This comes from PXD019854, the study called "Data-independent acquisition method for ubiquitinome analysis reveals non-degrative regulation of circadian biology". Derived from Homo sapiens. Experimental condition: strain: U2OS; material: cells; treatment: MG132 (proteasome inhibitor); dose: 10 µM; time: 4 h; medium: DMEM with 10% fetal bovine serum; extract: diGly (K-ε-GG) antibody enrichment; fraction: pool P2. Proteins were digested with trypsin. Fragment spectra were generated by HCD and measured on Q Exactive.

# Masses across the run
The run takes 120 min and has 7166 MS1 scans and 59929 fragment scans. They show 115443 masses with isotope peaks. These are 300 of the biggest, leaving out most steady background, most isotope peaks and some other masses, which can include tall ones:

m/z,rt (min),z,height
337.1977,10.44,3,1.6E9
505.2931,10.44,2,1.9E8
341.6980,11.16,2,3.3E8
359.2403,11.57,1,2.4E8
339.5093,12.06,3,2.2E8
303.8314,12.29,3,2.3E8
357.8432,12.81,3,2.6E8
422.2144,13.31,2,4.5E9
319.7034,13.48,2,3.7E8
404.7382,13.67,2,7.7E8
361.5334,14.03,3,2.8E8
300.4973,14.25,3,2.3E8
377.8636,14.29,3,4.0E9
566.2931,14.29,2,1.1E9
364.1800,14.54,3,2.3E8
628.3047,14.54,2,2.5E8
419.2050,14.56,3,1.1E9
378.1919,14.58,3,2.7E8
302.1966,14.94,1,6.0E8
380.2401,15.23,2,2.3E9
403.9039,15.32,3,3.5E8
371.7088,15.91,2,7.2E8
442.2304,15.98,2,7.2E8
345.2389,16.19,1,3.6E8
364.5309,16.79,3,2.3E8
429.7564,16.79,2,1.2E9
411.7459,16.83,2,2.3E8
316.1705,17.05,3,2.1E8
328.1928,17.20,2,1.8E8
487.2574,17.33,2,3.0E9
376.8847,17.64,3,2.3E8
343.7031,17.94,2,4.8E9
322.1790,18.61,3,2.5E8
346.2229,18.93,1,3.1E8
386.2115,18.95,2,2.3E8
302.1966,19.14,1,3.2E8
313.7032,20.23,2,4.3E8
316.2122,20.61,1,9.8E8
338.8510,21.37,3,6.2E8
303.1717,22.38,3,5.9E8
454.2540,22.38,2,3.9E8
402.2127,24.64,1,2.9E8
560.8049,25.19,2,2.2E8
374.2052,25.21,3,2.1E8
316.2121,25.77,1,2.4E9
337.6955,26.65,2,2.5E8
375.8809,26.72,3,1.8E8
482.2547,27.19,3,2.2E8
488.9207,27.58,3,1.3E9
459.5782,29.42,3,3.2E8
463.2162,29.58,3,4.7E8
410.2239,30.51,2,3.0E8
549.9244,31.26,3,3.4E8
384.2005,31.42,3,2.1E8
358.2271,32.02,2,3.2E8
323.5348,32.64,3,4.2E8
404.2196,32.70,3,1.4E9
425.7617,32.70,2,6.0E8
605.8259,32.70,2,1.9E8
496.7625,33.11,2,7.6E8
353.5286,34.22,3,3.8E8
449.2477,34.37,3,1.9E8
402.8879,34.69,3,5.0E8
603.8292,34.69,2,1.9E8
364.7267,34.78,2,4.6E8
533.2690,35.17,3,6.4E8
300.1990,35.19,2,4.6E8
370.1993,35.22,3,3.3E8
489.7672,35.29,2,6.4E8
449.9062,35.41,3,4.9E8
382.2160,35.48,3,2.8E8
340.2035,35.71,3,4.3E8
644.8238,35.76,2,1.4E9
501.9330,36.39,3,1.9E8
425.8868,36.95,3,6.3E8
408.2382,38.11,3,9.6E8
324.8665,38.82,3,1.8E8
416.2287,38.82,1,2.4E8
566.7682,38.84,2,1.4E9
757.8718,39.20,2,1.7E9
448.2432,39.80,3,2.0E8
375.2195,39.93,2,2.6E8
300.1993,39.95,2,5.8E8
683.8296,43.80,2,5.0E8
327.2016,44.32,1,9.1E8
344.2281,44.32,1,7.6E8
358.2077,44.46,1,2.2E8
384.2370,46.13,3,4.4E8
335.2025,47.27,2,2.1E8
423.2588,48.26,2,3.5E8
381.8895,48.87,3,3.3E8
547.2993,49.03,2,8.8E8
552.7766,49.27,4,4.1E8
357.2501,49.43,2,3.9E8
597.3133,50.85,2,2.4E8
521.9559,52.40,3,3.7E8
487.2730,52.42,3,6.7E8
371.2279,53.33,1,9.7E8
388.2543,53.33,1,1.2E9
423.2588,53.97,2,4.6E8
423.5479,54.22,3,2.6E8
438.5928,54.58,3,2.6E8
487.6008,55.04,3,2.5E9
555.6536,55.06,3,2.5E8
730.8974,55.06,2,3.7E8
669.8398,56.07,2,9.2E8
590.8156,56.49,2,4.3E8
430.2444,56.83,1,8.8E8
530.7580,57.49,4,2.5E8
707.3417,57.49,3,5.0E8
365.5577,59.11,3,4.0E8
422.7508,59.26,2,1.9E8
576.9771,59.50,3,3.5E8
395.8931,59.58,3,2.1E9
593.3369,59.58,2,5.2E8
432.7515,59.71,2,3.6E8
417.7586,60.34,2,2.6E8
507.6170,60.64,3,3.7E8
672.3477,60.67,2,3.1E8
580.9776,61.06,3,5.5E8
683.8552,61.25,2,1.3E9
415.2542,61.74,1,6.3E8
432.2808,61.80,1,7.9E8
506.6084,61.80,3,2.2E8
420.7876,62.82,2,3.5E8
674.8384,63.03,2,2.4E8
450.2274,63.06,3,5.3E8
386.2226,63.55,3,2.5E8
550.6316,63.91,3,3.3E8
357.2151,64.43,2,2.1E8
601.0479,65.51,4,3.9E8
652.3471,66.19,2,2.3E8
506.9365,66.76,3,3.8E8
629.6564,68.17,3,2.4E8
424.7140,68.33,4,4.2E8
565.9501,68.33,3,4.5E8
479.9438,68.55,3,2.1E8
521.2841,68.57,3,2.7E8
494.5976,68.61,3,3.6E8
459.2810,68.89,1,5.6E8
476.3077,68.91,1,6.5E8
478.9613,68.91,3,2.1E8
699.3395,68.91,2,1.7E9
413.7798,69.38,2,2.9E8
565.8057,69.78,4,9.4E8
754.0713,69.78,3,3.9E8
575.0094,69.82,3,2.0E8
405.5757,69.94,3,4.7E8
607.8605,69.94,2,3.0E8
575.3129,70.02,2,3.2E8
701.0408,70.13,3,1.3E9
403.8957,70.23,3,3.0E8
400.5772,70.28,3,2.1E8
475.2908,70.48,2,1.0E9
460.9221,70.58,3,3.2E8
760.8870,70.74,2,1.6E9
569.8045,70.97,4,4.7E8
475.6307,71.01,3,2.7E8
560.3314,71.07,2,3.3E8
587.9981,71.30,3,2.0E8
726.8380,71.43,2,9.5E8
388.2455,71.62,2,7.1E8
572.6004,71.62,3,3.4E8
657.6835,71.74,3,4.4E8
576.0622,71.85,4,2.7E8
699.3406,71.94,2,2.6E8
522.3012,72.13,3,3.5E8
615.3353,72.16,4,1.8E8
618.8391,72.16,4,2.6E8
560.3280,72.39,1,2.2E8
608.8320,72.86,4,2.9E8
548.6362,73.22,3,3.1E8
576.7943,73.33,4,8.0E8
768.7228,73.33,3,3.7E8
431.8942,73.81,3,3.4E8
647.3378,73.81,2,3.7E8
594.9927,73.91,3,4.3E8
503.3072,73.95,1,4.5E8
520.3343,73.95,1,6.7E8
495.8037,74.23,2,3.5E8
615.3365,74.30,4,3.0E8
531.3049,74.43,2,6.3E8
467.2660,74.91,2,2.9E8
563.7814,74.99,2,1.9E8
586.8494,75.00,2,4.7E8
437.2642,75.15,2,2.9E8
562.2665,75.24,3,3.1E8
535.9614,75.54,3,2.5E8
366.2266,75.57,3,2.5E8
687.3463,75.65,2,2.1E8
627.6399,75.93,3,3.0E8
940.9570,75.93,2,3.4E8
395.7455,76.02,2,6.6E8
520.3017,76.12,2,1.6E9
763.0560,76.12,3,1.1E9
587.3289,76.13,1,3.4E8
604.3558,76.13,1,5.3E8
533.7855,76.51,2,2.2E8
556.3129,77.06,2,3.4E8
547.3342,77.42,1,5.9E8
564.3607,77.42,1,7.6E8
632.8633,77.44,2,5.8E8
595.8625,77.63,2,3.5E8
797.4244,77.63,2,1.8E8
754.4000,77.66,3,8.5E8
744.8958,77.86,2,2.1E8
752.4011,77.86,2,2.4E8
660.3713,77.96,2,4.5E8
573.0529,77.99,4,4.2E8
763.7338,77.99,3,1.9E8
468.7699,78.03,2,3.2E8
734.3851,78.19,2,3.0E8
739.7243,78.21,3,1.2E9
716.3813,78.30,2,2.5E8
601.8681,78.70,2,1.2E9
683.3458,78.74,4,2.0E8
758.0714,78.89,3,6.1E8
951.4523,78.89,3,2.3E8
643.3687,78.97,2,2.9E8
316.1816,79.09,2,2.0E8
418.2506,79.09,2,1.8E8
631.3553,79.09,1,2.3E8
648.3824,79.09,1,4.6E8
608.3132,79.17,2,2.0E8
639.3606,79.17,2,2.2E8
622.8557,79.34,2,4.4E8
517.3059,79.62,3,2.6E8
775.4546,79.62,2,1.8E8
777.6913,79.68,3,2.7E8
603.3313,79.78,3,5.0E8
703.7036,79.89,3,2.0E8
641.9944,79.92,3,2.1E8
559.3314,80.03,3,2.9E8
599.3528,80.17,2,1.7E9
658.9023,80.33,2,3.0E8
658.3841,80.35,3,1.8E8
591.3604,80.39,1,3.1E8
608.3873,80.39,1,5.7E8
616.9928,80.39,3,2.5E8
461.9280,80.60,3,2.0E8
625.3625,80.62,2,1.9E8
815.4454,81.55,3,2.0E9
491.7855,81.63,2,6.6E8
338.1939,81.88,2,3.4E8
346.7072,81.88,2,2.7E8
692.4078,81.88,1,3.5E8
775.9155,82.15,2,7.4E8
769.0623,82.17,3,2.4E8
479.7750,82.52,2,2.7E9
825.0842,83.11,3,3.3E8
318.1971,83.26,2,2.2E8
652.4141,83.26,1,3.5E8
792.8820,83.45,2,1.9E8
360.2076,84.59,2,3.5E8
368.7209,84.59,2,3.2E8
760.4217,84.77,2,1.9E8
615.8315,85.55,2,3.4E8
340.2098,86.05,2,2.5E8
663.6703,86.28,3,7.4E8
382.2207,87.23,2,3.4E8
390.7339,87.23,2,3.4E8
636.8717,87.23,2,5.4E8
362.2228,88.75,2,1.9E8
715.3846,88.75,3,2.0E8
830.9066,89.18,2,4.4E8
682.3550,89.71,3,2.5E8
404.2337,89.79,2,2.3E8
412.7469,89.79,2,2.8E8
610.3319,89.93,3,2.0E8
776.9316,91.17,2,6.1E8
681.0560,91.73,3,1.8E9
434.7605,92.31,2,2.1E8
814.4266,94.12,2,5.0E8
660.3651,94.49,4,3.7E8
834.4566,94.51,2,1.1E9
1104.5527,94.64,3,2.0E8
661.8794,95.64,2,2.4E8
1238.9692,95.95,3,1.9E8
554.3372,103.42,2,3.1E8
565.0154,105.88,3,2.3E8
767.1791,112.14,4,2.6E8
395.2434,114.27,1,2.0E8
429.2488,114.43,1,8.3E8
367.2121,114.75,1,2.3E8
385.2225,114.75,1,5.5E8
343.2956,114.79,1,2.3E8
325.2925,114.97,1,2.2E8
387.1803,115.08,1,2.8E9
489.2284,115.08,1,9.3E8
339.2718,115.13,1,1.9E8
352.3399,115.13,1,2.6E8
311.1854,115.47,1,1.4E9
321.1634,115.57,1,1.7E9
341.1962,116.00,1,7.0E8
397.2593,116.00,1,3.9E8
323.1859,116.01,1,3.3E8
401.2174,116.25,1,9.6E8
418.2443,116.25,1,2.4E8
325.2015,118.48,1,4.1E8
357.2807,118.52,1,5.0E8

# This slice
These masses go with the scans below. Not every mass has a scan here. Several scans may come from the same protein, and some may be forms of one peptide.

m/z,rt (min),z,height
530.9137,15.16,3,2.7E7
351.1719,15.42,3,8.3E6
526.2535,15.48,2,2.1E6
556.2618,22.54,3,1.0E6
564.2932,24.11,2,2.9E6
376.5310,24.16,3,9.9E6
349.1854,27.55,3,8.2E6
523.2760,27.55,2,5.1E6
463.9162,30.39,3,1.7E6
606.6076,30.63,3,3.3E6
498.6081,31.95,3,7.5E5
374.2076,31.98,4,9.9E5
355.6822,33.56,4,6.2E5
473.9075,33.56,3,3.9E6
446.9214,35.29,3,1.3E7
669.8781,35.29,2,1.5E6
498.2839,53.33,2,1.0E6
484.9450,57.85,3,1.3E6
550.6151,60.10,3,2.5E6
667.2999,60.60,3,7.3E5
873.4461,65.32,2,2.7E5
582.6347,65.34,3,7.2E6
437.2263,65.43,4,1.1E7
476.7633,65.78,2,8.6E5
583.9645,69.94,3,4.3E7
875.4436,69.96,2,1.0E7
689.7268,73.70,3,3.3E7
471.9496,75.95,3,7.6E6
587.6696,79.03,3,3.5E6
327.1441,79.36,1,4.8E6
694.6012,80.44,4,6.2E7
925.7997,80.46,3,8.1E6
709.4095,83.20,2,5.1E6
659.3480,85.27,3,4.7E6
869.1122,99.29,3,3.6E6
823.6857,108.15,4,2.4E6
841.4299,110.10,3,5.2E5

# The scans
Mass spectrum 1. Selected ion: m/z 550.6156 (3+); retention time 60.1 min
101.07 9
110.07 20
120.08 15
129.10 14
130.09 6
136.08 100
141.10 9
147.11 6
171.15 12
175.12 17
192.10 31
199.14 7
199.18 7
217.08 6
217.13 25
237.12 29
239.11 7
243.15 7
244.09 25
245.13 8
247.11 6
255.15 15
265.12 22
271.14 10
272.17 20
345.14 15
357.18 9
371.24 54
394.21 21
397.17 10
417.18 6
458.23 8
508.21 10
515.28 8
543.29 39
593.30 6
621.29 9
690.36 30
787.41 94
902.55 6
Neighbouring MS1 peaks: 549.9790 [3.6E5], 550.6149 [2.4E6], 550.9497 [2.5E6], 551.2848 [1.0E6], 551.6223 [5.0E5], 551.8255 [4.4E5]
Labelled peaks: y1 +R = 175.12, y2 +P = 272.17, y3 +V = 371.24, y5 +GD = 543.29, y6 +F = 690.36, y7 +P = 787.41, y7++ = 394.21, y8++ +K(+114.04) = 515.28, b2 +YT = 265.12, b4 +DQ = 508.21, b5 +L = 621.29, y2-NH3 = 255.15, b2-H2O = 247.11, a2 = 237.12, a5 = 593.30, int. TD = 217.08, int. PF-CO = 217.13, int. DQ = 244.09, int. PF = 245.13, int. TDQ = 345.14, int. DQL = 357.18, int. PFGD = 417.18, int. TDQL = 458.23, immonium Q = 101.07, immonium F = 120.08, immonium Y = 136.08
Putative IDs:
1) YTDQLK(+114.04)PFGDVPR, probability 0.99
Protein: Glypican-6 (GPC6, Q9Y625)

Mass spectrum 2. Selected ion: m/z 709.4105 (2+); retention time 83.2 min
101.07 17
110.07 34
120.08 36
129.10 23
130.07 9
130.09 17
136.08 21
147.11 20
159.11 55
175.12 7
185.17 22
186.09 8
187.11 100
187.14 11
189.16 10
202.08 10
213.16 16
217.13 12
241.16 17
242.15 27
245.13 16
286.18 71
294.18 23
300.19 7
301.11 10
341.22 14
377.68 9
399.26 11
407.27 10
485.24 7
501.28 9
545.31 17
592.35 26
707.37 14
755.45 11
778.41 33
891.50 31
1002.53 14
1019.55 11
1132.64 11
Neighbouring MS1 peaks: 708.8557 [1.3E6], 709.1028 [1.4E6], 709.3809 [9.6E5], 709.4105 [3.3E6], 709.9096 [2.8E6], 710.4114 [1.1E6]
Labelled peaks: y1 +K = 147.11, y2 +F = 294.18, y3 +I = 407.27, y5 +GQ = 592.35, y6 +D = 707.37, y7 +A = 778.41, y8 +L = 891.50, y9 +Q = 1019.55, y10 +L = 1132.64, b2 +SV = 187.11, b3 +V = 286.18, b4 +L = 399.26, y1-H2O = 129.10, y1-NH3 = 130.09, y9-NH3 = 1002.53, y9-H2O++ = 501.28, a2 = 159.11, int. VL-CO = 185.17, int. GQ = 186.09, int. VL = 213.16, int. LQ = 242.15, int. DGQ = 301.11, int. VLQ = 341.22, immonium Q = 101.07, immonium F = 120.08
Putative IDs:
1) SVVLQLADGQIFK, probability 0.99
Protein: Elongator complex protein 1 (ELP1, O95163)

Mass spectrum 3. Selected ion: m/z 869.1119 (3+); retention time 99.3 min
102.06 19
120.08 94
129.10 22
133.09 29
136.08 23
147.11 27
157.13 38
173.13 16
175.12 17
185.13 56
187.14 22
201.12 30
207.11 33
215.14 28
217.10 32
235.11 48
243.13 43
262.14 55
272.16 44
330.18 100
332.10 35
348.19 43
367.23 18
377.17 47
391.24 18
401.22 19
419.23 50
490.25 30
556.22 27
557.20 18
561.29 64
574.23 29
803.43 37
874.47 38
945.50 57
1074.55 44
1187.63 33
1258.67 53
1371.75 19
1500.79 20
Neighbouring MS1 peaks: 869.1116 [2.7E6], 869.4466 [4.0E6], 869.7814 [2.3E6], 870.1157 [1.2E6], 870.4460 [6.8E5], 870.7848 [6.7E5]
Labelled peaks: y1 +K = 147.11, y2 +D = 262.14, y3 +D = 377.17, y4 +L = 490.25, y5 +A = 561.29, y6 +K(+114.04) = 803.43, y7 +A = 874.47, y8 +A = 945.50, y9 +E = 1074.55, y10 +L = 1187.63, y11 +A = 1258.67, y12 +I = 1371.75, y13 +E = 1500.79, b2 +FS = 235.11, b3 +L = 348.19, b4 +A = 419.23, y1-H2O = 129.10, b2-H2O = 217.10, b3-H2O = 330.18, b4-H2O = 401.22, a2 = 207.11, a4 = 391.24, int. LA-CO = 157.13, int. SL-CO = 173.13, int. LA = 185.13, int. SL = 201.12, int. LE-CO = 215.14, int. LE = 243.13, int. SLA = 272.16, int. C(+57.02)GN = 332.10, immonium E = 102.06, immonium F = 120.08
Putative IDs:
1) FSLALEC(+57.02)GNIEIALEAAK(+114.04)ALDDK, probability 0.99
Protein: Coatomer subunit alpha (COPA, P53621)

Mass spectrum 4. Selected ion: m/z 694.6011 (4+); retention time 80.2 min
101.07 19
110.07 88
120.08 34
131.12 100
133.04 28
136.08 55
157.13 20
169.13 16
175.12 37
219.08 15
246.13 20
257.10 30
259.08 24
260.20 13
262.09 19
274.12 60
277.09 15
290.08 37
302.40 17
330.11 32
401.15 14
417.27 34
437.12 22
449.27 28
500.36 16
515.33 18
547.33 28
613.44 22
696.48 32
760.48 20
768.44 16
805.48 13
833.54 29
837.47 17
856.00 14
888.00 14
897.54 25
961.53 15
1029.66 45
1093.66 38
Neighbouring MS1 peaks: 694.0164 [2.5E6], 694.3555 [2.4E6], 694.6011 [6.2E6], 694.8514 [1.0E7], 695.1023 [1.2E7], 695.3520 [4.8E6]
Labelled peaks: y1 +R = 175.12, y4 +LVL = 500.36, y5 +I = 613.44, y6 +M(+15.99) = 760.48, y7 +H = 897.54, y7++ = 449.27, y9 +PV = 1093.66, y9++ = 547.33, y13++ = 768.44, b2 +IC(+57.02) = 274.12, y6-CH4SO = 696.48, y7-CH4SO = 833.54, y7-CH4SO++ = 417.27, y9-CH4SO = 1029.66, y9-CH4SO++ = 515.33, a2 = 246.13, int. M(+15.99)A = 219.08, int. EM(+15.99)-H2O = 259.08, int. C(+57.02)E-CO = 262.09, int. EM(+15.99) = 277.09, int. C(+57.02)E = 290.08, int. C(+57.02)EM(+15.99) = 437.12, immonium Q = 101.07, immonium H = 110.07, immonium F = 120.08, immonium C(cam) = 133.04, immonium Y = 136.08
Putative IDs:
1) IC(+57.02)EM(+15.99)AAYFTHSNLQPVHM(+15.99)ILVLR, probability 0.90
Protein: Coatomer subunit alpha (COPA, P53621)

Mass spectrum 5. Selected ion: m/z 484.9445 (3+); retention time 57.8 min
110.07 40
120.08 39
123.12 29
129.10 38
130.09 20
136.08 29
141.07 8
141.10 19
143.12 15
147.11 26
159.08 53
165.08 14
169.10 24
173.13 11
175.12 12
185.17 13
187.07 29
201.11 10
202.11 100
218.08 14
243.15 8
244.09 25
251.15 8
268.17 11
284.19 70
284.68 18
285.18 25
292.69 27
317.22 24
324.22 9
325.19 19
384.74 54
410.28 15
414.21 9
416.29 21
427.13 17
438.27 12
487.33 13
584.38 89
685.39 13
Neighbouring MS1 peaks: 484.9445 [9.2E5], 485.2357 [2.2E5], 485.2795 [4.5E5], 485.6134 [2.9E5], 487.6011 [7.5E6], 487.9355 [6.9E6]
Labelled peaks: y1 +K = 147.11, y3 +GL = 317.22, y4 +V = 416.29, y5 +A = 487.33, y6 +P = 584.38, y6++ = 292.69, b2 +DA = 187.07, b3 +G = 244.09, y1-H2O = 129.10, y1-NH3 = 130.09, a2 = 159.08, int. VPA = 268.17, int. GVPA = 325.19, int. K(+114.04)NG = 414.21, int. PAVGL = 438.27
Putative IDs:
1) DAGLK(+114.04)NGVPAVGLK, probability 0.99
Protein: Coatomer subunit alpha (COPA, P53621)

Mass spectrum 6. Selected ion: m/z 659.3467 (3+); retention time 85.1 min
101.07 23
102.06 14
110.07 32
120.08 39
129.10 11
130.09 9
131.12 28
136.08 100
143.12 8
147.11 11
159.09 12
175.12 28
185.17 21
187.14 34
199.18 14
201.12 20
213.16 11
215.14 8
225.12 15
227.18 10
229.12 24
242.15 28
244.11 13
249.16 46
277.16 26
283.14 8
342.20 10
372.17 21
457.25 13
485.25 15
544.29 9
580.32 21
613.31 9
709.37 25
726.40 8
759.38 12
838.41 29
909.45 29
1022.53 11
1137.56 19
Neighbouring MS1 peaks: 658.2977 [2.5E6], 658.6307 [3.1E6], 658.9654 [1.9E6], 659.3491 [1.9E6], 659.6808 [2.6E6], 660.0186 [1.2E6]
Labelled peaks: y1 +R = 175.12, y3 +YK(+114.04) = 580.32, y4 +E = 709.37, y5 +E = 838.41, y6 +A = 909.45, y7 +L = 1022.53, y8 +D = 1137.56, b2 +LQ = 242.15, b4 +GW = 485.25, b5 +Q = 613.31, b6 +L = 726.40, b2-NH3 = 225.12, a4 = 457.25, int. LI-CO = 199.18, int. ID-CO = 201.12, int. LI = 227.18, int. ID = 229.12, int. GW = 244.11, int. LID = 342.20, int. QGW = 372.17, immonium Q = 101.07, immonium E = 102.06, immonium Y = 136.08, immonium W = 159.09
Putative IDs:
1) LQGWQLIDLAEEYK(+114.04)R, probability 0.99
Protein: Phosphatidylinositol-3,5-bisphosphate 3-phosphatase MTMR6 (MTMR6, Q9Y217)

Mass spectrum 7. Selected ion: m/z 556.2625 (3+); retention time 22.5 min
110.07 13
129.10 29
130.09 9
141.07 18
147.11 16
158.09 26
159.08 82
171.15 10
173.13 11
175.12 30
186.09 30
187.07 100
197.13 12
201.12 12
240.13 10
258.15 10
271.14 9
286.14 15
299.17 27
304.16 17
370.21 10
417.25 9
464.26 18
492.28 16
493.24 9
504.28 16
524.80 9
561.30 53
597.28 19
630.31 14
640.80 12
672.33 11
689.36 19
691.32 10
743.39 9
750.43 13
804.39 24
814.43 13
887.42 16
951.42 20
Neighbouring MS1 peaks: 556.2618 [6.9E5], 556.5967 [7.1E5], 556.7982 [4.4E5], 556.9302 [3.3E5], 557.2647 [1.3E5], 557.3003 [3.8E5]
Labelled peaks: y1 +R = 175.12, y2 +E = 304.16, y3 +I = 417.25, y4 +S = 504.28, y5 +G = 561.30, y6 +Q = 689.36, y7 +D = 804.39, y8 +M(+15.99) = 951.42, y9++ +K(+114.04) = 597.28, y10++ +S = 640.80, y11++ +T = 691.32, b2 +DA = 187.07, b3 +V = 286.14, y1-NH3 = 158.09, y6-NH3 = 672.33, y8-CH4SO = 887.42, a2 = 159.08, a3 = 258.15, int. VT-CO = 173.13, int. VT = 201.12
Putative IDs:
1) DAVTSK(+114.04)M(+15.99)DQGSIER, probability 0.99
Protein: Nipped-B-like protein (NIPBL, Q6KC79)
Probably co-isolated: NALALHAQM(+15.99)K, 2+, precursor 556.80. Ions: y1 = 147.11, b2 = 186.09, b3 = 299.17, b4 = 370.21, y4 = 493.24, y5 = 630.31, y6 = 743.39, y7 = 814.43

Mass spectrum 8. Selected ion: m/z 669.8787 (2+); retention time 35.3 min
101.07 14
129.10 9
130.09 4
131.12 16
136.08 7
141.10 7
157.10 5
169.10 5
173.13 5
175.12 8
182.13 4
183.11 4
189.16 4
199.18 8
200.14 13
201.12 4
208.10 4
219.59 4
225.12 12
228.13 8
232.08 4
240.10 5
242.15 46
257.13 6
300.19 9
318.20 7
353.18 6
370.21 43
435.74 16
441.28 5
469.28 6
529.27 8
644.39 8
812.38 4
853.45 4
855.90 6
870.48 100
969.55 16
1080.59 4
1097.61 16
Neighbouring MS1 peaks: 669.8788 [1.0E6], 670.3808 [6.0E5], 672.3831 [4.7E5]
Labelled peaks: y1 +R = 175.12, y4 +LK(+114.04)N = 644.39, y6 +PE = 870.48, y6++ = 435.74, y7 +V = 969.55, y8 +Q = 1097.61, b2 +LQ = 242.15, b3 +Q = 370.21, b4 +V = 469.28, y6-NH3 = 853.45, y8-NH3 = 1080.59, b2-NH3 = 225.12, b3-NH3 = 353.18, a4 = 441.28, int. QV-CO = 200.14, int. QV = 228.13, int. QQ = 257.13, immonium Q = 101.07
Putative IDs:
1) LQQVPELK(+114.04)NR, probability 0.99
Protein: TBC1 domain family member 17 (TBC1D17, Q9HA65)

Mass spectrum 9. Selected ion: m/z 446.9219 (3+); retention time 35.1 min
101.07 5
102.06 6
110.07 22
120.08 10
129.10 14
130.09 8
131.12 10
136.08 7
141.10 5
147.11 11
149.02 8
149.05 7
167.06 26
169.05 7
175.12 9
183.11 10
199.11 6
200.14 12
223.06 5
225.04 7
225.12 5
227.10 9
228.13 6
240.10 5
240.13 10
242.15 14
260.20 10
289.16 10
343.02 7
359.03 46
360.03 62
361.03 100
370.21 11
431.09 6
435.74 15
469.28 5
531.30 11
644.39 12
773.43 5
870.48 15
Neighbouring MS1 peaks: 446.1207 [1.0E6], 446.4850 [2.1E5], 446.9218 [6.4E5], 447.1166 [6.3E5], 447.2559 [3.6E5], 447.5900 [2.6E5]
Same neutral mass as scan 8, in a different charge state and at about the same time. The peaks in common include scan 8's b2, b3, b4, y1, y4, y6 and y6++.
Labelled peaks: y1 +R = 175.12, y2 +N = 289.16, y3 +K(+114.04) = 531.30, y4 +L = 644.39, y5 +E = 773.43, y6 +P = 870.48, y6++ = 435.74, b2 +LQ = 242.15, b3 +Q = 370.21, b4 +V = 469.28, b2-NH3 = 225.12, immonium Q = 101.07, immonium E = 102.06
Putative IDs:
1) LQQVPELK(+114.04)NR, probability 0.99
Protein: TBC1 domain family member 17 (TBC1D17, Q9HA65)

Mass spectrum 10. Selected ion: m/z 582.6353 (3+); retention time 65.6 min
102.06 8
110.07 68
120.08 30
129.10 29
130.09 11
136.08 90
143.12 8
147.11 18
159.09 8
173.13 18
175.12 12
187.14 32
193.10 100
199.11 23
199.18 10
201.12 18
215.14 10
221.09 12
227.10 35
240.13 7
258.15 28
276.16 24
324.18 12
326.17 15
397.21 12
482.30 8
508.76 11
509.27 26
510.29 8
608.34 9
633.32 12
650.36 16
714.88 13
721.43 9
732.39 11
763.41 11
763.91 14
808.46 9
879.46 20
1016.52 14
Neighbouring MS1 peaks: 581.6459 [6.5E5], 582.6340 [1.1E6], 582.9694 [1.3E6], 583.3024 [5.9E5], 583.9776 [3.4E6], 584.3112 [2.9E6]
Labelled peaks: y1 +K = 147.11, y2 +E = 276.16, y4 +K(+114.04)D = 633.32, y5 +V = 732.39, y6 +F = 879.46, y7 +H = 1016.52, y7++ = 508.76, y10++ +VAL = 650.36, y11++ +E = 714.88, y12++ +P = 763.41, y12+++ = 509.27, b2 +GY = 221.09, y1-H2O = 129.10, y1-NH3 = 130.09, y2-H2O = 258.15, a2 = 193.10, int. PE-CO = 199.11, int. PE = 227.10, int. PEV = 326.17, int. PEVA = 397.21, int. PEVAL = 510.29, immonium E = 102.06, immonium H = 110.07, immonium F = 120.08, immonium Y = 136.08, y12++ M+1 = 763.91
Putative IDs:
1) GYPEVALHFVK(+114.04)DEK, probability 0.99
Protein: Coatomer subunit alpha (COPA, P53621)

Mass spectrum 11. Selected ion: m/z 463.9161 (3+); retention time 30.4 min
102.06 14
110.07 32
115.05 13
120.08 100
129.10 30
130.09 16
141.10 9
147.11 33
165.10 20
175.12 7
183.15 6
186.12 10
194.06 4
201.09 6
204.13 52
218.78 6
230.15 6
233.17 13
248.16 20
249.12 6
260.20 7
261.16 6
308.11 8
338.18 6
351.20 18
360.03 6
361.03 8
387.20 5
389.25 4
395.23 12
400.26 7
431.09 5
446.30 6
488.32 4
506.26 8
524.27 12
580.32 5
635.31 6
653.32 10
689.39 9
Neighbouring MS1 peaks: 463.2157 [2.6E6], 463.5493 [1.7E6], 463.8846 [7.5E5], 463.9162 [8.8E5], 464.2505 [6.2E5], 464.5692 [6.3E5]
Labelled peaks: y1 +K = 147.11, y2 +L = 260.20, y4 +SV = 446.30, y6 +DQ = 689.39, y1-H2O = 129.10, y1-NH3 = 130.09
Putative IDs:
1) SNK(+114.04)GSIDQSVLK, probability 0.90
Protein: Nipped-B-like protein (NIPBL, Q6KC79)

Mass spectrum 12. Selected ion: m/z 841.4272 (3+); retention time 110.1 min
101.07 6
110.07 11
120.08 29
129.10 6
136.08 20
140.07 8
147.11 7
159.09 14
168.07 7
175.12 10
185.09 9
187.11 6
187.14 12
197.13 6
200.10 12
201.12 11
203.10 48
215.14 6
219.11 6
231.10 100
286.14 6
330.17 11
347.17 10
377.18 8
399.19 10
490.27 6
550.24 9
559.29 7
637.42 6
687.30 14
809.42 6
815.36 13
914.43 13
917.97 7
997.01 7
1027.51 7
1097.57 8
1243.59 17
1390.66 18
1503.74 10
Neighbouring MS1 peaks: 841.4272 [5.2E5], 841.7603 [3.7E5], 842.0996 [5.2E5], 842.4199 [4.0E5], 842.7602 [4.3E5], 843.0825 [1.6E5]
Labelled peaks: y1 +R = 175.12, y4 +C(+57.02)QS = 550.24, y5 +H = 687.30, y6 +Q = 815.36, y7 +V = 914.43, y8 +L = 1027.51, y10 +SE = 1243.59, y11 +F = 1390.66, y12 +L = 1503.74, y15++ +FAL = 917.97, y17++ +SA = 997.01, b2 +TE = 231.10, b3 +V = 330.17, b4-H2O = 399.19, a2 = 203.10, int. VS = 187.11, int. SL = 201.12, int. AF = 219.11, int. SAFA = 377.18, immonium Q = 101.07, immonium H = 110.07, immonium F = 120.08
Putative IDs:
1) TEVSLSAFALLFSELVQHC(+57.02)QSR, probability 0.99
Protein: Trafficking protein particle complex subunit 5 (TRAPPC5, Q8IUR0)

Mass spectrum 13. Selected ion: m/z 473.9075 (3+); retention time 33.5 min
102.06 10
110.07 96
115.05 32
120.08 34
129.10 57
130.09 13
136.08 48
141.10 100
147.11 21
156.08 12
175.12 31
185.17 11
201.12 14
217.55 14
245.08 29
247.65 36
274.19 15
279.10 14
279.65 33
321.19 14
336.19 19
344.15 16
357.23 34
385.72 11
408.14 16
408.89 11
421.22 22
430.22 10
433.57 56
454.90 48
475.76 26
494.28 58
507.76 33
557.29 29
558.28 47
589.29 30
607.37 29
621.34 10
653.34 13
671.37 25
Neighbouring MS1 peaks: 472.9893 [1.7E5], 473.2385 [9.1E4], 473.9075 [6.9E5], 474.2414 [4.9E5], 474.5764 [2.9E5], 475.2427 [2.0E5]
Labelled peaks: y1 +R = 175.12, y2 +V = 274.19, y3 +M(+15.99) = 421.22, y4 +H = 558.28, y4++ = 279.65, y5 +L = 671.37, y5++ = 336.19, y6++ +V = 385.72, y8++ +DE = 507.76, y9++ +Y = 589.29, y3-CH4SO = 357.23, y4-CH4SO = 494.28, y4-CH4SO++ = 247.65, y5-CH4SO = 607.37, y8-CH4SO++ = 475.76, y9-CH4SO++ = 557.29, int. DEV = 344.15, int. YDE = 408.14, immonium E = 102.06, immonium H = 110.07, immonium Y = 136.08
Putative IDs:
1) K(+114.04)YDEVLHM(+15.99)VR, probability 0.99
Protein: Coatomer subunit alpha (COPA, P53621)

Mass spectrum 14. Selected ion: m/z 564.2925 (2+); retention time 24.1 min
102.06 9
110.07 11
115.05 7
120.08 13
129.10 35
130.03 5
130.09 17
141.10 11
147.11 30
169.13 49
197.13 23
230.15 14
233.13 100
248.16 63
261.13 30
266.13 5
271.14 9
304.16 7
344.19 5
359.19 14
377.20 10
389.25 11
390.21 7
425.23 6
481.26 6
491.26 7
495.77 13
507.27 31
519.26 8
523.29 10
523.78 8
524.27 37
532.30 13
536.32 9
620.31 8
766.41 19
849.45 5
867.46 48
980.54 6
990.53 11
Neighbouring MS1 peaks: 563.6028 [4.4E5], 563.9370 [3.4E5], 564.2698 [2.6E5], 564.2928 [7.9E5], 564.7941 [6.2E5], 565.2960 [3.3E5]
Labelled peaks: y1 +K = 147.11, y2 +T = 248.16, y3 +E = 377.20, y4 +F = 524.27, y5 +K(+114.04) = 766.41, y6 +T = 867.46, y7 +L = 980.54, b2 +M(+15.99)L = 261.13, y1-H2O = 129.10, y1-NH3 = 130.09, y2-H2O = 230.15, y3-H2O = 359.19, y6-H2O = 849.45, y6-H2O++ = 425.23, b2-CH4SO = 197.13, a2 = 233.13, precursor-CH4SO++ = 532.30, int. TK(+114.04) = 344.19, int. K(+114.04)F = 390.21, int. TK(+114.04)F = 491.26, int. K(+114.04)FE = 519.26, int. TK(+114.04)FE = 620.31, immonium E = 102.06, immonium F = 120.08
Putative IDs:
1) M(+15.99)LTK(+114.04)FETK, probability 0.99
Protein: Coatomer subunit alpha (COPA, P53621)

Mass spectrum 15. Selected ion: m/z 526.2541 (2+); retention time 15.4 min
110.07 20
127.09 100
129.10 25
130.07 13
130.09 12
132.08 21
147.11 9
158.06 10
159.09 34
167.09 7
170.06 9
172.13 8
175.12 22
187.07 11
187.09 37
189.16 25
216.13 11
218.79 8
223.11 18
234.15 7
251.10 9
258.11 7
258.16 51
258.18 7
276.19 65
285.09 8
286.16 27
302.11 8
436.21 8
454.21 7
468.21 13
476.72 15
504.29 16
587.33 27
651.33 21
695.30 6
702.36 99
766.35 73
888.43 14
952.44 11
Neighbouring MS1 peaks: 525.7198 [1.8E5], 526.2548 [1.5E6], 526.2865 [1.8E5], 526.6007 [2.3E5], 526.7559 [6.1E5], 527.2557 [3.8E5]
Labelled peaks: y1 +R = 175.12, y3 +SK(+114.04) = 504.29, y4 +M(+15.99) = 651.33, y5 +D = 766.35, y6 +W = 952.44, y6++ = 476.72, b2 +VW = 286.16, y4-CH4SO = 587.33, y5-CH4SO = 702.36, y6-CH4SO = 888.43, y6-NH3++ = 468.21, a2 = 258.16, immonium W = 159.09
Putative IDs:
1) VWDM(+15.99)SK(+114.04)R, probability 0.99
Protein: Coatomer subunit alpha (COPA, P53621)

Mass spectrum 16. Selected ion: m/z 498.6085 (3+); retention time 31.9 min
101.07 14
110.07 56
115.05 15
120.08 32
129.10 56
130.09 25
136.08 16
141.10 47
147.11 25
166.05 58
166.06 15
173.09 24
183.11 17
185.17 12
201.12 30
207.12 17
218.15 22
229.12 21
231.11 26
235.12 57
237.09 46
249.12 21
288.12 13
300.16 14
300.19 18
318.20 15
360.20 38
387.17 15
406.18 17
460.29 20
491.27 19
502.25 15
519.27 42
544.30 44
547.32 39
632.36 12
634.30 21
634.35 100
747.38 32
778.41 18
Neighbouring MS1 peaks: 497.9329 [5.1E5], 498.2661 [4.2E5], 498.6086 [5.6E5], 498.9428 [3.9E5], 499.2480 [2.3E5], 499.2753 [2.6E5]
Labelled peaks: y1 +K = 147.11, y2 +A = 218.15, y3 +K(+114.04) = 460.29, y4 +S = 547.32, y5 +S = 634.35, b2 +LD = 229.12, b7 = 634.30, b8 +L = 747.38, y1-H2O = 129.10, y1-NH3 = 130.09, a2 = 201.12, int. PHGGG = 406.18, int. PHGGGL = 519.27, immonium H = 110.07
Putative IDs:
1) LDPHGGGLLSSK(+114.04)AK, probability 0.99
Protein: Nipped-B-like protein (NIPBL, Q6KC79)

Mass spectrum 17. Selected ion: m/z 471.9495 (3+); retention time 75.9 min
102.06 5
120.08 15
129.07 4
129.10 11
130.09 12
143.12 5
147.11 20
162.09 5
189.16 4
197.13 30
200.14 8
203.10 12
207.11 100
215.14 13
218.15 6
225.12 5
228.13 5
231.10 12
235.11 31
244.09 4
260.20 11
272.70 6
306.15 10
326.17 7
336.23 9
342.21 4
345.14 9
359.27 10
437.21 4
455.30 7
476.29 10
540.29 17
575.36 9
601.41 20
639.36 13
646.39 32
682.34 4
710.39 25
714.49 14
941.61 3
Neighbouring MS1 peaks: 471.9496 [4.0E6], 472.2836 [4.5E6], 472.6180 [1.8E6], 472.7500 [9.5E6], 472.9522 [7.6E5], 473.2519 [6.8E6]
Labelled peaks: y1 +K = 147.11, y2 +L = 260.20, y3 +V = 359.27, y4 +K(+114.04) = 601.41, y5 +L = 714.49, y7 +NI = 941.61, y1-H2O = 129.10, y1-NH3 = 130.09, b2-H2O = 225.12, b3-H2O = 326.17, b6-H2O = 682.34, a1 = 102.06, a2 = 215.14, int. TEN = 345.14, int. LK(+114.04)V = 455.30
Putative IDs:
1) ELTENILK(+114.04)VLK, probability 0.99
Protein: Integrator complex subunit 8 (INTS8, Q75QN2)

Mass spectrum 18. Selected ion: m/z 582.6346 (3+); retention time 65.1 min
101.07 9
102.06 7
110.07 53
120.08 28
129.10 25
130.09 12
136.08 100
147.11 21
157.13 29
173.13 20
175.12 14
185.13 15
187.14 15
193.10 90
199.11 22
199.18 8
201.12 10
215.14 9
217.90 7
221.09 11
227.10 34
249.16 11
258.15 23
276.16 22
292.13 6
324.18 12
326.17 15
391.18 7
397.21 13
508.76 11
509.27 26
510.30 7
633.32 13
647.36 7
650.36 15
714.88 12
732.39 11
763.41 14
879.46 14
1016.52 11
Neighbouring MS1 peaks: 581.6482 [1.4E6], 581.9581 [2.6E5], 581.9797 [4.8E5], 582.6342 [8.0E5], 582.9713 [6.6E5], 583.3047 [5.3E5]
The same precursor as scan 10. Shared peaks include scan 10's y5, y6, y7, y7++, y10++, y11++, y12++ and y12+++.
Labelled peaks: y1 +K = 147.11, y2 +E = 276.16, y3 +D = 391.18, y4 +K(+114.04) = 633.32, y5 +V = 732.39, y6 +F = 879.46, y7 +H = 1016.52, y7++ = 508.76, y10++ +VAL = 650.36, y11++ +E = 714.88, y12++ +P = 763.41, y12+++ = 509.27, b2 +GY = 221.09, y1-H2O = 129.10, y1-NH3 = 130.09, y2-H2O = 258.15, a2 = 193.10, int. AL-CO = 157.13, int. AL = 185.13, int. PE-CO = 199.11, int. PE = 227.10, int. PEV = 326.17, int. PEVA = 397.21, int. PEVAL = 510.30, int. PEVALH = 647.36, immonium E = 102.06, immonium H = 110.07, immonium F = 120.08, immonium Y = 136.08
Putative IDs:
1) GYPEVALHFVK(+114.04)DEK, probability 0.99
Protein: Coatomer subunit alpha (COPA, P53621)

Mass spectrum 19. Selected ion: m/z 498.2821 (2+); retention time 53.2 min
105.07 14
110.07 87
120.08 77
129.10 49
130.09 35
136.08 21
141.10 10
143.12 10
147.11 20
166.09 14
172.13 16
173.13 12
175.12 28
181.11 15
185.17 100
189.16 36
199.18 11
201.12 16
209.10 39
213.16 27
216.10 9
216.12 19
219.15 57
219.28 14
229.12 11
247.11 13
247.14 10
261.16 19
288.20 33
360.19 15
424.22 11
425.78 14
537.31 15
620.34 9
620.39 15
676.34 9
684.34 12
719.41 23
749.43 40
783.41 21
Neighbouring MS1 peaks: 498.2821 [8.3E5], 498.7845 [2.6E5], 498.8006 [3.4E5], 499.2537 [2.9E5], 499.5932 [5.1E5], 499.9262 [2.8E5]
Labelled peaks: y1 +K = 147.11, y2 +N = 261.16, y3 +Y = 424.22, y4 +L = 537.31, y5 +M(+15.99) = 684.34, y6 +V = 783.41, b2 +VI = 213.16, y1-H2O = 129.10, y1-NH3 = 130.09, y5-CH4SO = 620.34, y6-CH4SO = 719.41, a2 = 185.17, int. IVM(+15.99) = 360.19, immonium Y = 136.08
Putative IDs:
1) VIVM(+15.99)LYNK, probability 0.90
Protein: Nipped-B-like protein (NIPBL, Q6KC79)

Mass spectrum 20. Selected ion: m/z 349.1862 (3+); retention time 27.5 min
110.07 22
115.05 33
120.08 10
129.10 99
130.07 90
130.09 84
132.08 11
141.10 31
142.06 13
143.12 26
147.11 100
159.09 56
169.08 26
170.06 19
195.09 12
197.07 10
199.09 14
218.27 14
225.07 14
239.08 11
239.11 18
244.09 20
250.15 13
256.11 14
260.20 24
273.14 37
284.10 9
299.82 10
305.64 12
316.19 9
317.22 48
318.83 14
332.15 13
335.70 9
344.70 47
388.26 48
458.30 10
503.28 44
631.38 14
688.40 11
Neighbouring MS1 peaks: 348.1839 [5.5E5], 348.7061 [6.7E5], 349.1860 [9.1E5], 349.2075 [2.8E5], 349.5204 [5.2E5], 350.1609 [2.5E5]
Labelled peaks: y1 +K = 147.11, y2 +L = 260.20, y3 +G = 317.22, y4 +A = 388.26, y5 +D = 503.28, y1-H2O = 129.10, y1-NH3 = 130.09, b2-NH3 = 284.10, a2 = 273.14, int. DAG = 244.09, immonium W = 159.09
Putative IDs:
1) NWK(+114.04)DAGLK, probability 0.99
Protein: Coatomer subunit alpha (COPA, P53621)

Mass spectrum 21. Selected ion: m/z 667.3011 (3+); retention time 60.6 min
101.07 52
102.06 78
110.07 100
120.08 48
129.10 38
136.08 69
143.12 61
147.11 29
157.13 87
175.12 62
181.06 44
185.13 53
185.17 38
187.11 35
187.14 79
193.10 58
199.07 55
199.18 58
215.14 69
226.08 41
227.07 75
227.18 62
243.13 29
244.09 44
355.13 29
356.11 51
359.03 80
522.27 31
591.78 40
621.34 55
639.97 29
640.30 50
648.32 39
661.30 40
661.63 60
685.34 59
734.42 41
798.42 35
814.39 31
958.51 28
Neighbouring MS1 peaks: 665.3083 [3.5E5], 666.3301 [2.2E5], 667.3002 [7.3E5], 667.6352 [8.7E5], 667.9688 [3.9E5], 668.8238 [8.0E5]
Labelled peaks: y1 +R = 175.12, y4 +SM(+15.99)I = 522.27, y5 +Y = 685.34, y6 +L = 798.42, y9++ +C(+57.02)SH = 591.78, y10++ +L = 648.32, y14++ = 814.39, b2 +QD = 244.09, y5-CH4SO = 621.34, y6-CH4SO = 734.42, y8-CH4SO = 958.51, b2-H2O = 226.08, b2-NH3 = 227.07, b3-H2O = 355.13, b3-NH3 = 356.11, a1 = 101.07, precursor-H2O+++ = 661.30, precursor-NH3+++ = 661.63, int. AL-CO = 157.13, int. AL = 185.13, immonium E = 102.06, immonium H = 110.07, immonium Y = 136.08
Putative IDs:
1) QDESSSALC(+57.02)SHLYSM(+15.99)IR, probability 0.99
Protein: Nipped-B-like protein (NIPBL, Q6KC79)

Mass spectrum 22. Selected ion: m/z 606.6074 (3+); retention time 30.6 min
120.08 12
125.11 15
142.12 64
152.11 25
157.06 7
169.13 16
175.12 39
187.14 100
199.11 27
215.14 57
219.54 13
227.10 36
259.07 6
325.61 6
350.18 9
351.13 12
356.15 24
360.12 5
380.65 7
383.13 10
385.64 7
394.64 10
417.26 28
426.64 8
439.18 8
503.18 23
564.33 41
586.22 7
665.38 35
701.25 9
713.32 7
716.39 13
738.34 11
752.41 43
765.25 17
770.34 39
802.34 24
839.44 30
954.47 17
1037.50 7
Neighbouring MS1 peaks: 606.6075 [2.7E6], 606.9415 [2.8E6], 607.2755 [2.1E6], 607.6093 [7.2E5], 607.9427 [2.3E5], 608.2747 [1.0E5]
Labelled peaks: y1 +R = 175.12, y2 +K(+114.04) = 417.26, y3 +F = 564.33, y4 +T = 665.38, y5 +S = 752.41, y6 +S = 839.44, y7 +D = 954.47, y12++ = 802.34, b2 +LT = 215.14, y8-CH4SO = 1037.50, y12-CH4SO++ = 770.34, a2 = 187.14, int. TP = 199.11, int. PE = 227.10, int. PEE = 356.15, int. PEEM(+15.99) = 503.18, int. PEEM(+15.99)M(+15.99)D = 765.25, immonium F = 120.08
Putative IDs:
1) LTPEEM(+15.99)M(+15.99)DSSTFK(+114.04)R, probability 0.99
Protein: Nipped-B-like protein (NIPBL, Q6KC79)

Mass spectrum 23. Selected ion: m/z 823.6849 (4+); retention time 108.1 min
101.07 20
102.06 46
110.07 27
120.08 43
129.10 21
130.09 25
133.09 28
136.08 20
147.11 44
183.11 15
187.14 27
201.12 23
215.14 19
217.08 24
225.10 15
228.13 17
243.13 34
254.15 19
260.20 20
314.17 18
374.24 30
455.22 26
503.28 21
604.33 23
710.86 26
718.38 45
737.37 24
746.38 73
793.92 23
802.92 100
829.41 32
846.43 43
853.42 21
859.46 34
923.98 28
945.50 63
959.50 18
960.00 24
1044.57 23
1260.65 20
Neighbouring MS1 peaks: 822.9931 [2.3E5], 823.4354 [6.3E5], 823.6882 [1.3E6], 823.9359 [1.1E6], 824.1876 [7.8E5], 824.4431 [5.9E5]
Labelled peaks: y1 +K = 147.11, y2 +L = 260.20, y3 +N = 374.24, y4 +E = 503.28, y5 +T = 604.33, y6 +N = 718.38, y7 +Q = 846.43, y8 +V = 945.50, y9 +V = 1044.57, y11 +SE = 1260.65, b2 +HS = 225.10, b7 = 853.42, b12++ = 710.86, b13++ +A = 746.38, b14++ +L = 802.92, b15++ +L = 859.46, b16++ +E = 923.98, b17++ +A = 959.50, y1-H2O = 129.10, y1-NH3 = 130.09, y7-NH3 = 829.41, b13-H2O++ = 737.37, b14-H2O++ = 793.92, int. SL-H2O = 183.11, int. SL = 201.12, int. LE-CO = 215.14, int. SE = 217.08, int. VQ = 228.13, int. LE = 243.13, int. LEA = 314.17, int. PLED = 455.22, immonium Q = 101.07, immonium E = 102.06, immonium H = 110.07, b17++ M+1 = 960.00
Putative IDs:
1) HSLK(+114.04)EGSPLEDLALLEALSEVVQNTENLK at M+1, probability 0.99
Protein: Elongator complex protein 1 (ELP1, O95163)

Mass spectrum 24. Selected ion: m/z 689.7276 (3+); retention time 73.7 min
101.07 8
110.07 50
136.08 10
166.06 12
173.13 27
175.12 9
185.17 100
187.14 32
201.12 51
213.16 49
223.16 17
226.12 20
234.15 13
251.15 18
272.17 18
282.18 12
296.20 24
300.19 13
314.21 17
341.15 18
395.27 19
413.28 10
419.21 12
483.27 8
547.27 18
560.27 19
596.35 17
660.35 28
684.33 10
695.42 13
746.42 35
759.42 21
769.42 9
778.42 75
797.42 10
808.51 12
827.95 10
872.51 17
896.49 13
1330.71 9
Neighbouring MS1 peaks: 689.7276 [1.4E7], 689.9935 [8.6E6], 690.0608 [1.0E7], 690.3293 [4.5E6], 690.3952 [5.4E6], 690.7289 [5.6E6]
Labelled peaks: y1 +R = 175.12, y2 +P = 272.17, y3 +M(+15.99) = 419.21, y4 +Q = 547.27, y5 +L = 660.35, y6 +V = 759.42, y7 +L = 872.51, y10 +DTK(+114.04) = 1330.71, y12++ +PQ = 778.42, y13++ +V = 827.95, b2 +IV = 213.16, b3 +T = 314.21, b4 +V = 413.28, y4-CH4SO = 483.27, y5-CH4SO = 596.35, y6-CH4SO = 695.42, y7-CH4SO = 808.51, y12-CH4SO++ = 746.42, y12-H2O++ = 769.42, b3-H2O = 296.20, b4-H2O = 395.27, a2 = 185.17, int. VT-CO = 173.13, int. VT = 201.12, int. PQ = 226.12, int. VTV-H2O = 282.18, int. VTV = 300.19, int. PQD = 341.15, int. PQDTK(+114.04) = 684.33, int. PQDTK(+114.04)L = 797.42, immonium Q = 101.07
Putative IDs:
1) IVTVVPQDTK(+114.04)LVLQM(+15.99)PR, probability 0.99
Protein: Elongator complex protein 1 (ELP1, O95163)

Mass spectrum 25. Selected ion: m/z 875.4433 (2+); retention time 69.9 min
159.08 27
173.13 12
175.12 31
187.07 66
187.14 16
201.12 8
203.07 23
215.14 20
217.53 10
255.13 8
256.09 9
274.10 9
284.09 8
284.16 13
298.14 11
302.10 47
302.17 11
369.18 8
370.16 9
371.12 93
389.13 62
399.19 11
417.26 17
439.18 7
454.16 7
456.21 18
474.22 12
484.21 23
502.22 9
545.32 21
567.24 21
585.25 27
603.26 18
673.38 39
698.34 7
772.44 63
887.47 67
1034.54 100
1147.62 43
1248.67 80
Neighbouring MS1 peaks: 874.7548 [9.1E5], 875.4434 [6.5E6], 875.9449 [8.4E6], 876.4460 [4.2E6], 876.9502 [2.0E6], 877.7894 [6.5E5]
Labelled peaks: y1 +R = 175.12, y2 +K(+114.04) = 417.26, y3 +Q = 545.32, y4 +Q = 673.38, y5 +V = 772.44, y6 +D = 887.47, y7 +F = 1034.54, y8 +L = 1147.62, y9 +T = 1248.67, b2 +DA = 187.07, b3 +D = 302.10, b4 +S = 389.13, b5 +I = 502.22, b6 +T = 603.26, b3-H2O = 284.09, b4-H2O = 371.12, b5-H2O = 484.21, b6-H2O = 585.25, b7-H2O = 698.34, a2 = 159.08, a3 = 274.10, a5 = 474.22, int. SI-CO = 173.13, int. IT-CO = 187.14, int. SI = 201.12, int. DS = 203.07, int. IT = 215.14, int. SIT-H2O = 284.16, int. SIT = 302.17
Putative IDs:
1) DADSITLFDVQQK(+114.04)R, probability 0.99
Protein: Coatomer subunit alpha (COPA, P53621)

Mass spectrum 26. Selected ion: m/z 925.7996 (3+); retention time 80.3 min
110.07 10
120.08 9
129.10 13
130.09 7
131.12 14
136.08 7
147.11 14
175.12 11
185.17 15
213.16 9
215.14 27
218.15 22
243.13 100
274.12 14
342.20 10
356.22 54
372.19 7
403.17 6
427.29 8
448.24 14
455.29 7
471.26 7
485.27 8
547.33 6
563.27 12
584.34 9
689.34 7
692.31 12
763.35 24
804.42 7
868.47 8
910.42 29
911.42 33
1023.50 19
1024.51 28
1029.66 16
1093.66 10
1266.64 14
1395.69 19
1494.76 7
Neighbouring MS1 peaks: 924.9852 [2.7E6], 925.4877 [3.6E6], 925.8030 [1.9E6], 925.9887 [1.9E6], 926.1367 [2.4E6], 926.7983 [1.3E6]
The same neutral mass as scan 4, in a different charge state and at about the same time. The peaks in common include that scan's b2, y1, y9 and y9++.
Labelled peaks: y1 +R = 175.12, y9 = 1093.66, y9++ = 547.33, b2 +IC(+57.02) = 274.12, b3 +E = 403.17, y9-CH4SO = 1029.66, immonium H = 110.07, immonium F = 120.08, immonium Y = 136.08
Putative IDs:
1) IC(+57.02)EM(+15.99)AAYFTHSNLQPVHM(+15.99)ILVLR, probability 0.60
Protein: Coatomer subunit alpha (COPA, P53621), if the peptide is right

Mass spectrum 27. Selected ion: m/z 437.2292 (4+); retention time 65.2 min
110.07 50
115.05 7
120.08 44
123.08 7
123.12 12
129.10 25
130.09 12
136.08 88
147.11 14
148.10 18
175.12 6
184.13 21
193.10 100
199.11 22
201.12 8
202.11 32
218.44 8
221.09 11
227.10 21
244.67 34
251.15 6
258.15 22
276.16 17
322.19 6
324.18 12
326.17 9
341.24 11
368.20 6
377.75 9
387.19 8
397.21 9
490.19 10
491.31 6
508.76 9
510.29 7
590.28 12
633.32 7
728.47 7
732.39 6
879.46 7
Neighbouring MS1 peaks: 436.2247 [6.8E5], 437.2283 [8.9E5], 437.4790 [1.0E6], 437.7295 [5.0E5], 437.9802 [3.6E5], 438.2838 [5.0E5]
Same neutral mass as scan 10, in a different charge state and at about the same time. Recurring here: that scan's b2, y1, y2, y4, y5, y6 and y7++.
Labelled peaks: y1 +K = 147.11, y2 +E = 276.16, y4 +K(+114.04)D = 633.32, y5 +V = 732.39, y6 +F = 879.46, y7++ +H = 508.76, b2 +GY = 221.09, y1-H2O = 129.10, y1-NH3 = 130.09, y2-H2O = 258.15, a2 = 193.10, int. PE-CO = 199.11, int. PE = 227.10, int. LH = 251.15, int. ALH = 322.19, int. PEV = 326.17, int. PEVA = 397.21, int. PEVAL = 510.29, immonium H = 110.07, immonium F = 120.08, immonium Y = 136.08
Putative IDs:
1) GYPEVALHFVK(+114.04)DEK, probability 0.99
Protein: Coatomer subunit alpha (COPA, P53621)

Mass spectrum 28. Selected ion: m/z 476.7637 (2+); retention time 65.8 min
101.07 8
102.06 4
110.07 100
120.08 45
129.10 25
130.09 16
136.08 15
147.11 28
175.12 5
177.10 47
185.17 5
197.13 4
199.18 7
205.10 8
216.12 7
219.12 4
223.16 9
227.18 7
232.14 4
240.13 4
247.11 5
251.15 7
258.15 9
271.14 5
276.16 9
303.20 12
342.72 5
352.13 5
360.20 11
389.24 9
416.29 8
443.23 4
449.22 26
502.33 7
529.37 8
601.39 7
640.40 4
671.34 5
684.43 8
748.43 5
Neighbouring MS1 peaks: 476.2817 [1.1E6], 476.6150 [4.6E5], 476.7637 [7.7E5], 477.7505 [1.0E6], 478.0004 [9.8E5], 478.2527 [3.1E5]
Labelled peaks: y1 +K = 147.11, y2 +E = 276.16, y3 +I = 389.24, y4 +L = 502.33, y5 +V = 601.39, y6 +M(+15.99) = 748.43, b2 +GF = 205.10, b3 +M(+15.99) = 352.13, y1-H2O = 129.10, y1-NH3 = 130.09, y2-H2O = 258.15, y6-CH4SO = 684.43, a2 = 177.10, int. M(+15.99)VL = 360.20, immonium E = 102.06, immonium F = 120.08
Putative IDs:
1) GFM(+15.99)VLIEK, probability 0.99
Protein: Phosphatidylinositol-3,5-bisphosphate 3-phosphatase MTMR6 (MTMR6, Q9Y217) (or a close relative)

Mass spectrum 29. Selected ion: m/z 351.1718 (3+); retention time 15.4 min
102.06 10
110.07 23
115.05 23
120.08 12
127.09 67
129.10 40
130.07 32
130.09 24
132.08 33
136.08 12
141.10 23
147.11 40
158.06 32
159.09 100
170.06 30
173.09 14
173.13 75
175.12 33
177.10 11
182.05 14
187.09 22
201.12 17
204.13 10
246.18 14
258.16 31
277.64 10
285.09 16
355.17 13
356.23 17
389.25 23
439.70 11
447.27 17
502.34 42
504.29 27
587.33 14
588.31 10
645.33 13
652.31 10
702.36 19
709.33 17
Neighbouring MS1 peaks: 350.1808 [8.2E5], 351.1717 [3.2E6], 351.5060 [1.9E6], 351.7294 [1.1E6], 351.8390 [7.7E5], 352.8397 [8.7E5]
Labelled peaks: y1 +R = 175.12, y3 +SK(+114.04) = 504.29, y4-CH4SO = 587.33, y5-CH4SO = 702.36, a2 = 258.16, immonium W = 159.09
Putative IDs:
1) VWDM(+15.99)SK(+114.04)R, probability 0.90
Protein: Coatomer subunit alpha (COPA, P53621)

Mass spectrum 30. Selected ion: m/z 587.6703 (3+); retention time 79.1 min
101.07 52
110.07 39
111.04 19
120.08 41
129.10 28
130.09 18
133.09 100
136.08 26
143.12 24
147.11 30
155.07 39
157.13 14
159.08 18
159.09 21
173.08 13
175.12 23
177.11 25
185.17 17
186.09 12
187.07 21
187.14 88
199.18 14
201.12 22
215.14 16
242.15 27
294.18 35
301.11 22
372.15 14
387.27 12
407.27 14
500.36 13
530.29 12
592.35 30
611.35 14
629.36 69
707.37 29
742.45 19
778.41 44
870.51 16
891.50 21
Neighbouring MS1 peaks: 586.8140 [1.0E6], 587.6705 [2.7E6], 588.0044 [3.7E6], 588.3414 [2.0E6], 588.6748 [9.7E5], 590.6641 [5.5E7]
Compared with scan 2, this peptide measures about 343.18 Da heavier. Shared peaks include that scan's y1, y2, y3, y5, y6, y7 and y8. Shifted by that mass: scan 2's b2 to 530.29 (b4 here), b3 to 629.36 (b5 here), b4 to 742.45 (b6 here).
Labelled peaks: y1 +K = 147.11, y2 +F = 294.18, y3 +I = 407.27, y5 +GQ = 592.35, y6 +D = 707.37, y7 +A = 778.41, y8 +L = 891.50, b4 = 530.29, b5 +V = 629.36, b6 +L = 742.45, b7 +Q = 870.51, y1-H2O = 129.10, y1-NH3 = 130.09, b5-H2O = 611.35, int. DGQ = 301.11, int. ADGQ = 372.15, immonium Q = 101.07, immonium F = 120.08
Putative IDs:
1) TK(+114.04)SVVLQLADGQIFK, probability 0.99
Protein: Elongator complex protein 1 (ELP1, O95163)

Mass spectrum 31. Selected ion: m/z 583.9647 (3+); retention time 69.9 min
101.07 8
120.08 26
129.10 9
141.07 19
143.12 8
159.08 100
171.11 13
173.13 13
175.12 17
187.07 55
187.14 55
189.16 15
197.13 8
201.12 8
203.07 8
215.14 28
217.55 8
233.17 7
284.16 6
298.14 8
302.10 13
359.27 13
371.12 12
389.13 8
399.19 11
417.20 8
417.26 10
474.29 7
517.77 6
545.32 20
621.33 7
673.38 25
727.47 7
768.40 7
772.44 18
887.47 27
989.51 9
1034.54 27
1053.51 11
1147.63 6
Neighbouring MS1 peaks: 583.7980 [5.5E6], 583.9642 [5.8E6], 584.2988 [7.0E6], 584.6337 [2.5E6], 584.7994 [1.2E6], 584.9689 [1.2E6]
The same neutral mass as scan 25, at another charge and at about the same time. Recurring here: scan 25's y1, y2, y3, y4, y5, y6, y7 and y8.
Labelled peaks: y1 +R = 175.12, y2 +K(+114.04) = 417.26, y3 +Q = 545.32, y4 +Q = 673.38, y5 +V = 772.44, y6 +D = 887.47, y7 +F = 1034.54, y7++ = 517.77, y8 +L = 1147.63, b2 +DA = 187.07, b3 +D = 302.10, b4 +S = 389.13, b4-H2O = 371.12, a2 = 159.08, int. SI-CO = 173.13, int. IT-CO = 187.14, int. IT-H2O = 197.13, int. SI = 201.12, int. DS = 203.07, int. IT = 215.14, int. DSIT = 417.20, immonium Q = 101.07, immonium F = 120.08
Putative IDs:
1) DADSITLFDVQQK(+114.04)R, probability 0.99
Protein: Coatomer subunit alpha (COPA, P53621)

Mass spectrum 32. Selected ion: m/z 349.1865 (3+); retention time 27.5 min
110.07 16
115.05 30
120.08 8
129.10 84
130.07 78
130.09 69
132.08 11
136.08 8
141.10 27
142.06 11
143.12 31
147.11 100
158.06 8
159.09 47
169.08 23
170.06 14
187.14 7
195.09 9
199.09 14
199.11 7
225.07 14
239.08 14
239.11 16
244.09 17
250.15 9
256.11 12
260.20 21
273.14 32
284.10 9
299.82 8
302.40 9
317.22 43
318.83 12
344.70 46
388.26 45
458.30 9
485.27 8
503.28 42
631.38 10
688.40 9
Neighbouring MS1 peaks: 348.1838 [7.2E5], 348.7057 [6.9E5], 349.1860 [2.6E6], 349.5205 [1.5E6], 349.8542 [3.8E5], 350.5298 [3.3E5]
Same precursor as scan 20 and at about the same time. The peaks in common include that scan's y1, y2, y3, y4 and y5.
Labelled peaks: y1 +K = 147.11, y2 +L = 260.20, y3 +G = 317.22, y4 +A = 388.26, y5 +D = 503.28, y1-H2O = 129.10, y1-NH3 = 130.09, y5-H2O = 485.27, b2-NH3 = 284.10, a2 = 273.14, int. DAG = 244.09, immonium W = 159.09
Putative IDs:
1) NWK(+114.04)DAGLK, probability 0.99
Protein: Coatomer subunit alpha (COPA, P53621)

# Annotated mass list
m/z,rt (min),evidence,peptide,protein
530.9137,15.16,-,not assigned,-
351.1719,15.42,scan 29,VWDM(+15.99)SK(+114.04)R,COPA
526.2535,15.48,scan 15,VWDM(+15.99)SK(+114.04)R,COPA
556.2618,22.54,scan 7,DAVTSK(+114.04)M(+15.99)DQGSIER,NIPBL
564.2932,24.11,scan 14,M(+15.99)LTK(+114.04)FETK,COPA
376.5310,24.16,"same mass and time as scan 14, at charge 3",M(+15.99)LTK(+114.04)FETK,COPA
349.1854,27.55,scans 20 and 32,NWK(+114.04)DAGLK,COPA
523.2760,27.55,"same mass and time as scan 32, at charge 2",NWK(+114.04)DAGLK,COPA
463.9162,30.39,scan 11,SNK(+114.04)GSIDQSVLK,NIPBL
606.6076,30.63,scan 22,LTPEEM(+15.99)M(+15.99)DSSTFK(+114.04)R,NIPBL
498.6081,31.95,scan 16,LDPHGGGLLSSK(+114.04)AK,NIPBL
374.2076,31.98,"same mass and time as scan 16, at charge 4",LDPHGGGLLSSK(+114.04)AK,NIPBL
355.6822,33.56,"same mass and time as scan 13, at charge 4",K(+114.04)YDEVLHM(+15.99)VR,COPA
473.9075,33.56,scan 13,K(+114.04)YDEVLHM(+15.99)VR,COPA
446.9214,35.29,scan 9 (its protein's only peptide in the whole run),LQQVPELK(+114.04)NR,TBC1D17 (rests on one peptide)
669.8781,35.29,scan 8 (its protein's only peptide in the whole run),LQQVPELK(+114.04)NR,TBC1D17 (rests on one peptide)
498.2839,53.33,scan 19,VIVM(+15.99)LYNK,NIPBL
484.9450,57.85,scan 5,DAGLK(+114.04)NGVPAVGLK,COPA
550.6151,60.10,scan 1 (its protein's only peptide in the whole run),YTDQLK(+114.04)PFGDVPR,GPC6 (rests on one peptide)
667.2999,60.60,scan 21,QDESSSALC(+57.02)SHLYSM(+15.99)IR,NIPBL
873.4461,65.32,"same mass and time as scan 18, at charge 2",GYPEVALHFVK(+114.04)DEK,COPA
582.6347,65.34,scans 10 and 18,GYPEVALHFVK(+114.04)DEK,COPA
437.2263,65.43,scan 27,GYPEVALHFVK(+114.04)DEK,COPA
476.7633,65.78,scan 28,GFM(+15.99)VLIEK,MTMR6 (or a close relative)
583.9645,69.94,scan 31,DADSITLFDVQQK(+114.04)R,COPA
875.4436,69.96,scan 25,DADSITLFDVQQK(+114.04)R,COPA
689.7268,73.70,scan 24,IVTVVPQDTK(+114.04)LVLQM(+15.99)PR,ELP1
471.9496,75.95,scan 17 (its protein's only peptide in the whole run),ELTENILK(+114.04)VLK,INTS8 (rests on one peptide)
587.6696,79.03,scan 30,TK(+114.04)SVVLQLADGQIFK,ELP1
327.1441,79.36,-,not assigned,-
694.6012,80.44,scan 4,IC(+57.02)EM(+15.99)AAYFTHSNLQPVHM(+15.99)ILVLR,COPA
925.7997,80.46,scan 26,IC(+57.02)EM(+15.99)AAYFTHSNLQPVHM(+15.99)ILVLR (uncertain),"COPA, if the peptide is right"
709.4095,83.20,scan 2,SVVLQLADGQIFK,ELP1
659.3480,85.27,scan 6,LQGWQLIDLAEEYK(+114.04)R,MTMR6
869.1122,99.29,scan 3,FSLALEC(+57.02)GNIEIALEAAK(+114.04)ALDDK,COPA
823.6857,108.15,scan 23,HSLK(+114.04)EGSPLEDLALLEALSEVVQNTENLK at M+1,ELP1
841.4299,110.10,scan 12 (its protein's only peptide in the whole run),TEVSLSAFALLFSELVQHC(+57.02)QSR,TRAPPC5 (rests on one peptide)

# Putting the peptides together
- Scans 2, 23, 24 and 30: 4 peptides of Elongator complex protein 1 (ELP1, O95163). These scans cover residues 566-580, 697-713 and 1205-1233 of its 1332 residues.
- Scans 3, 4, 5, 10, 13, 14, 15, 18, 20, 25, 27, 29, 31 and 32: 9 peptides of Coatomer subunit alpha (COPA, P53621). These scans cover residues 1-8, 275-281, 468-481, 607-616, 633-646, 649-671, 986-1002 and 1084-1106 of its 1224 residues. Scan 26 may belong here too.
- Scans 6 and 28: 2 peptides of Phosphatidylinositol-3,5-bisphosphate 3-phosphatase MTMR6 (MTMR6, Q9Y217). These scans cover residues 122-136 and 363-370 of its 621 residues. 1 of the peptides could also come from a close relative.
- Scans 7, 11, 16, 19, 21 and 22: 6 peptides of Nipped-B-like protein (NIPBL, Q6KC79). These scans cover residues 1038-1049, 1188-1201, 1358-1371, 1382-1389, 1623-1636 and 2384-2400 of its 2804 residues.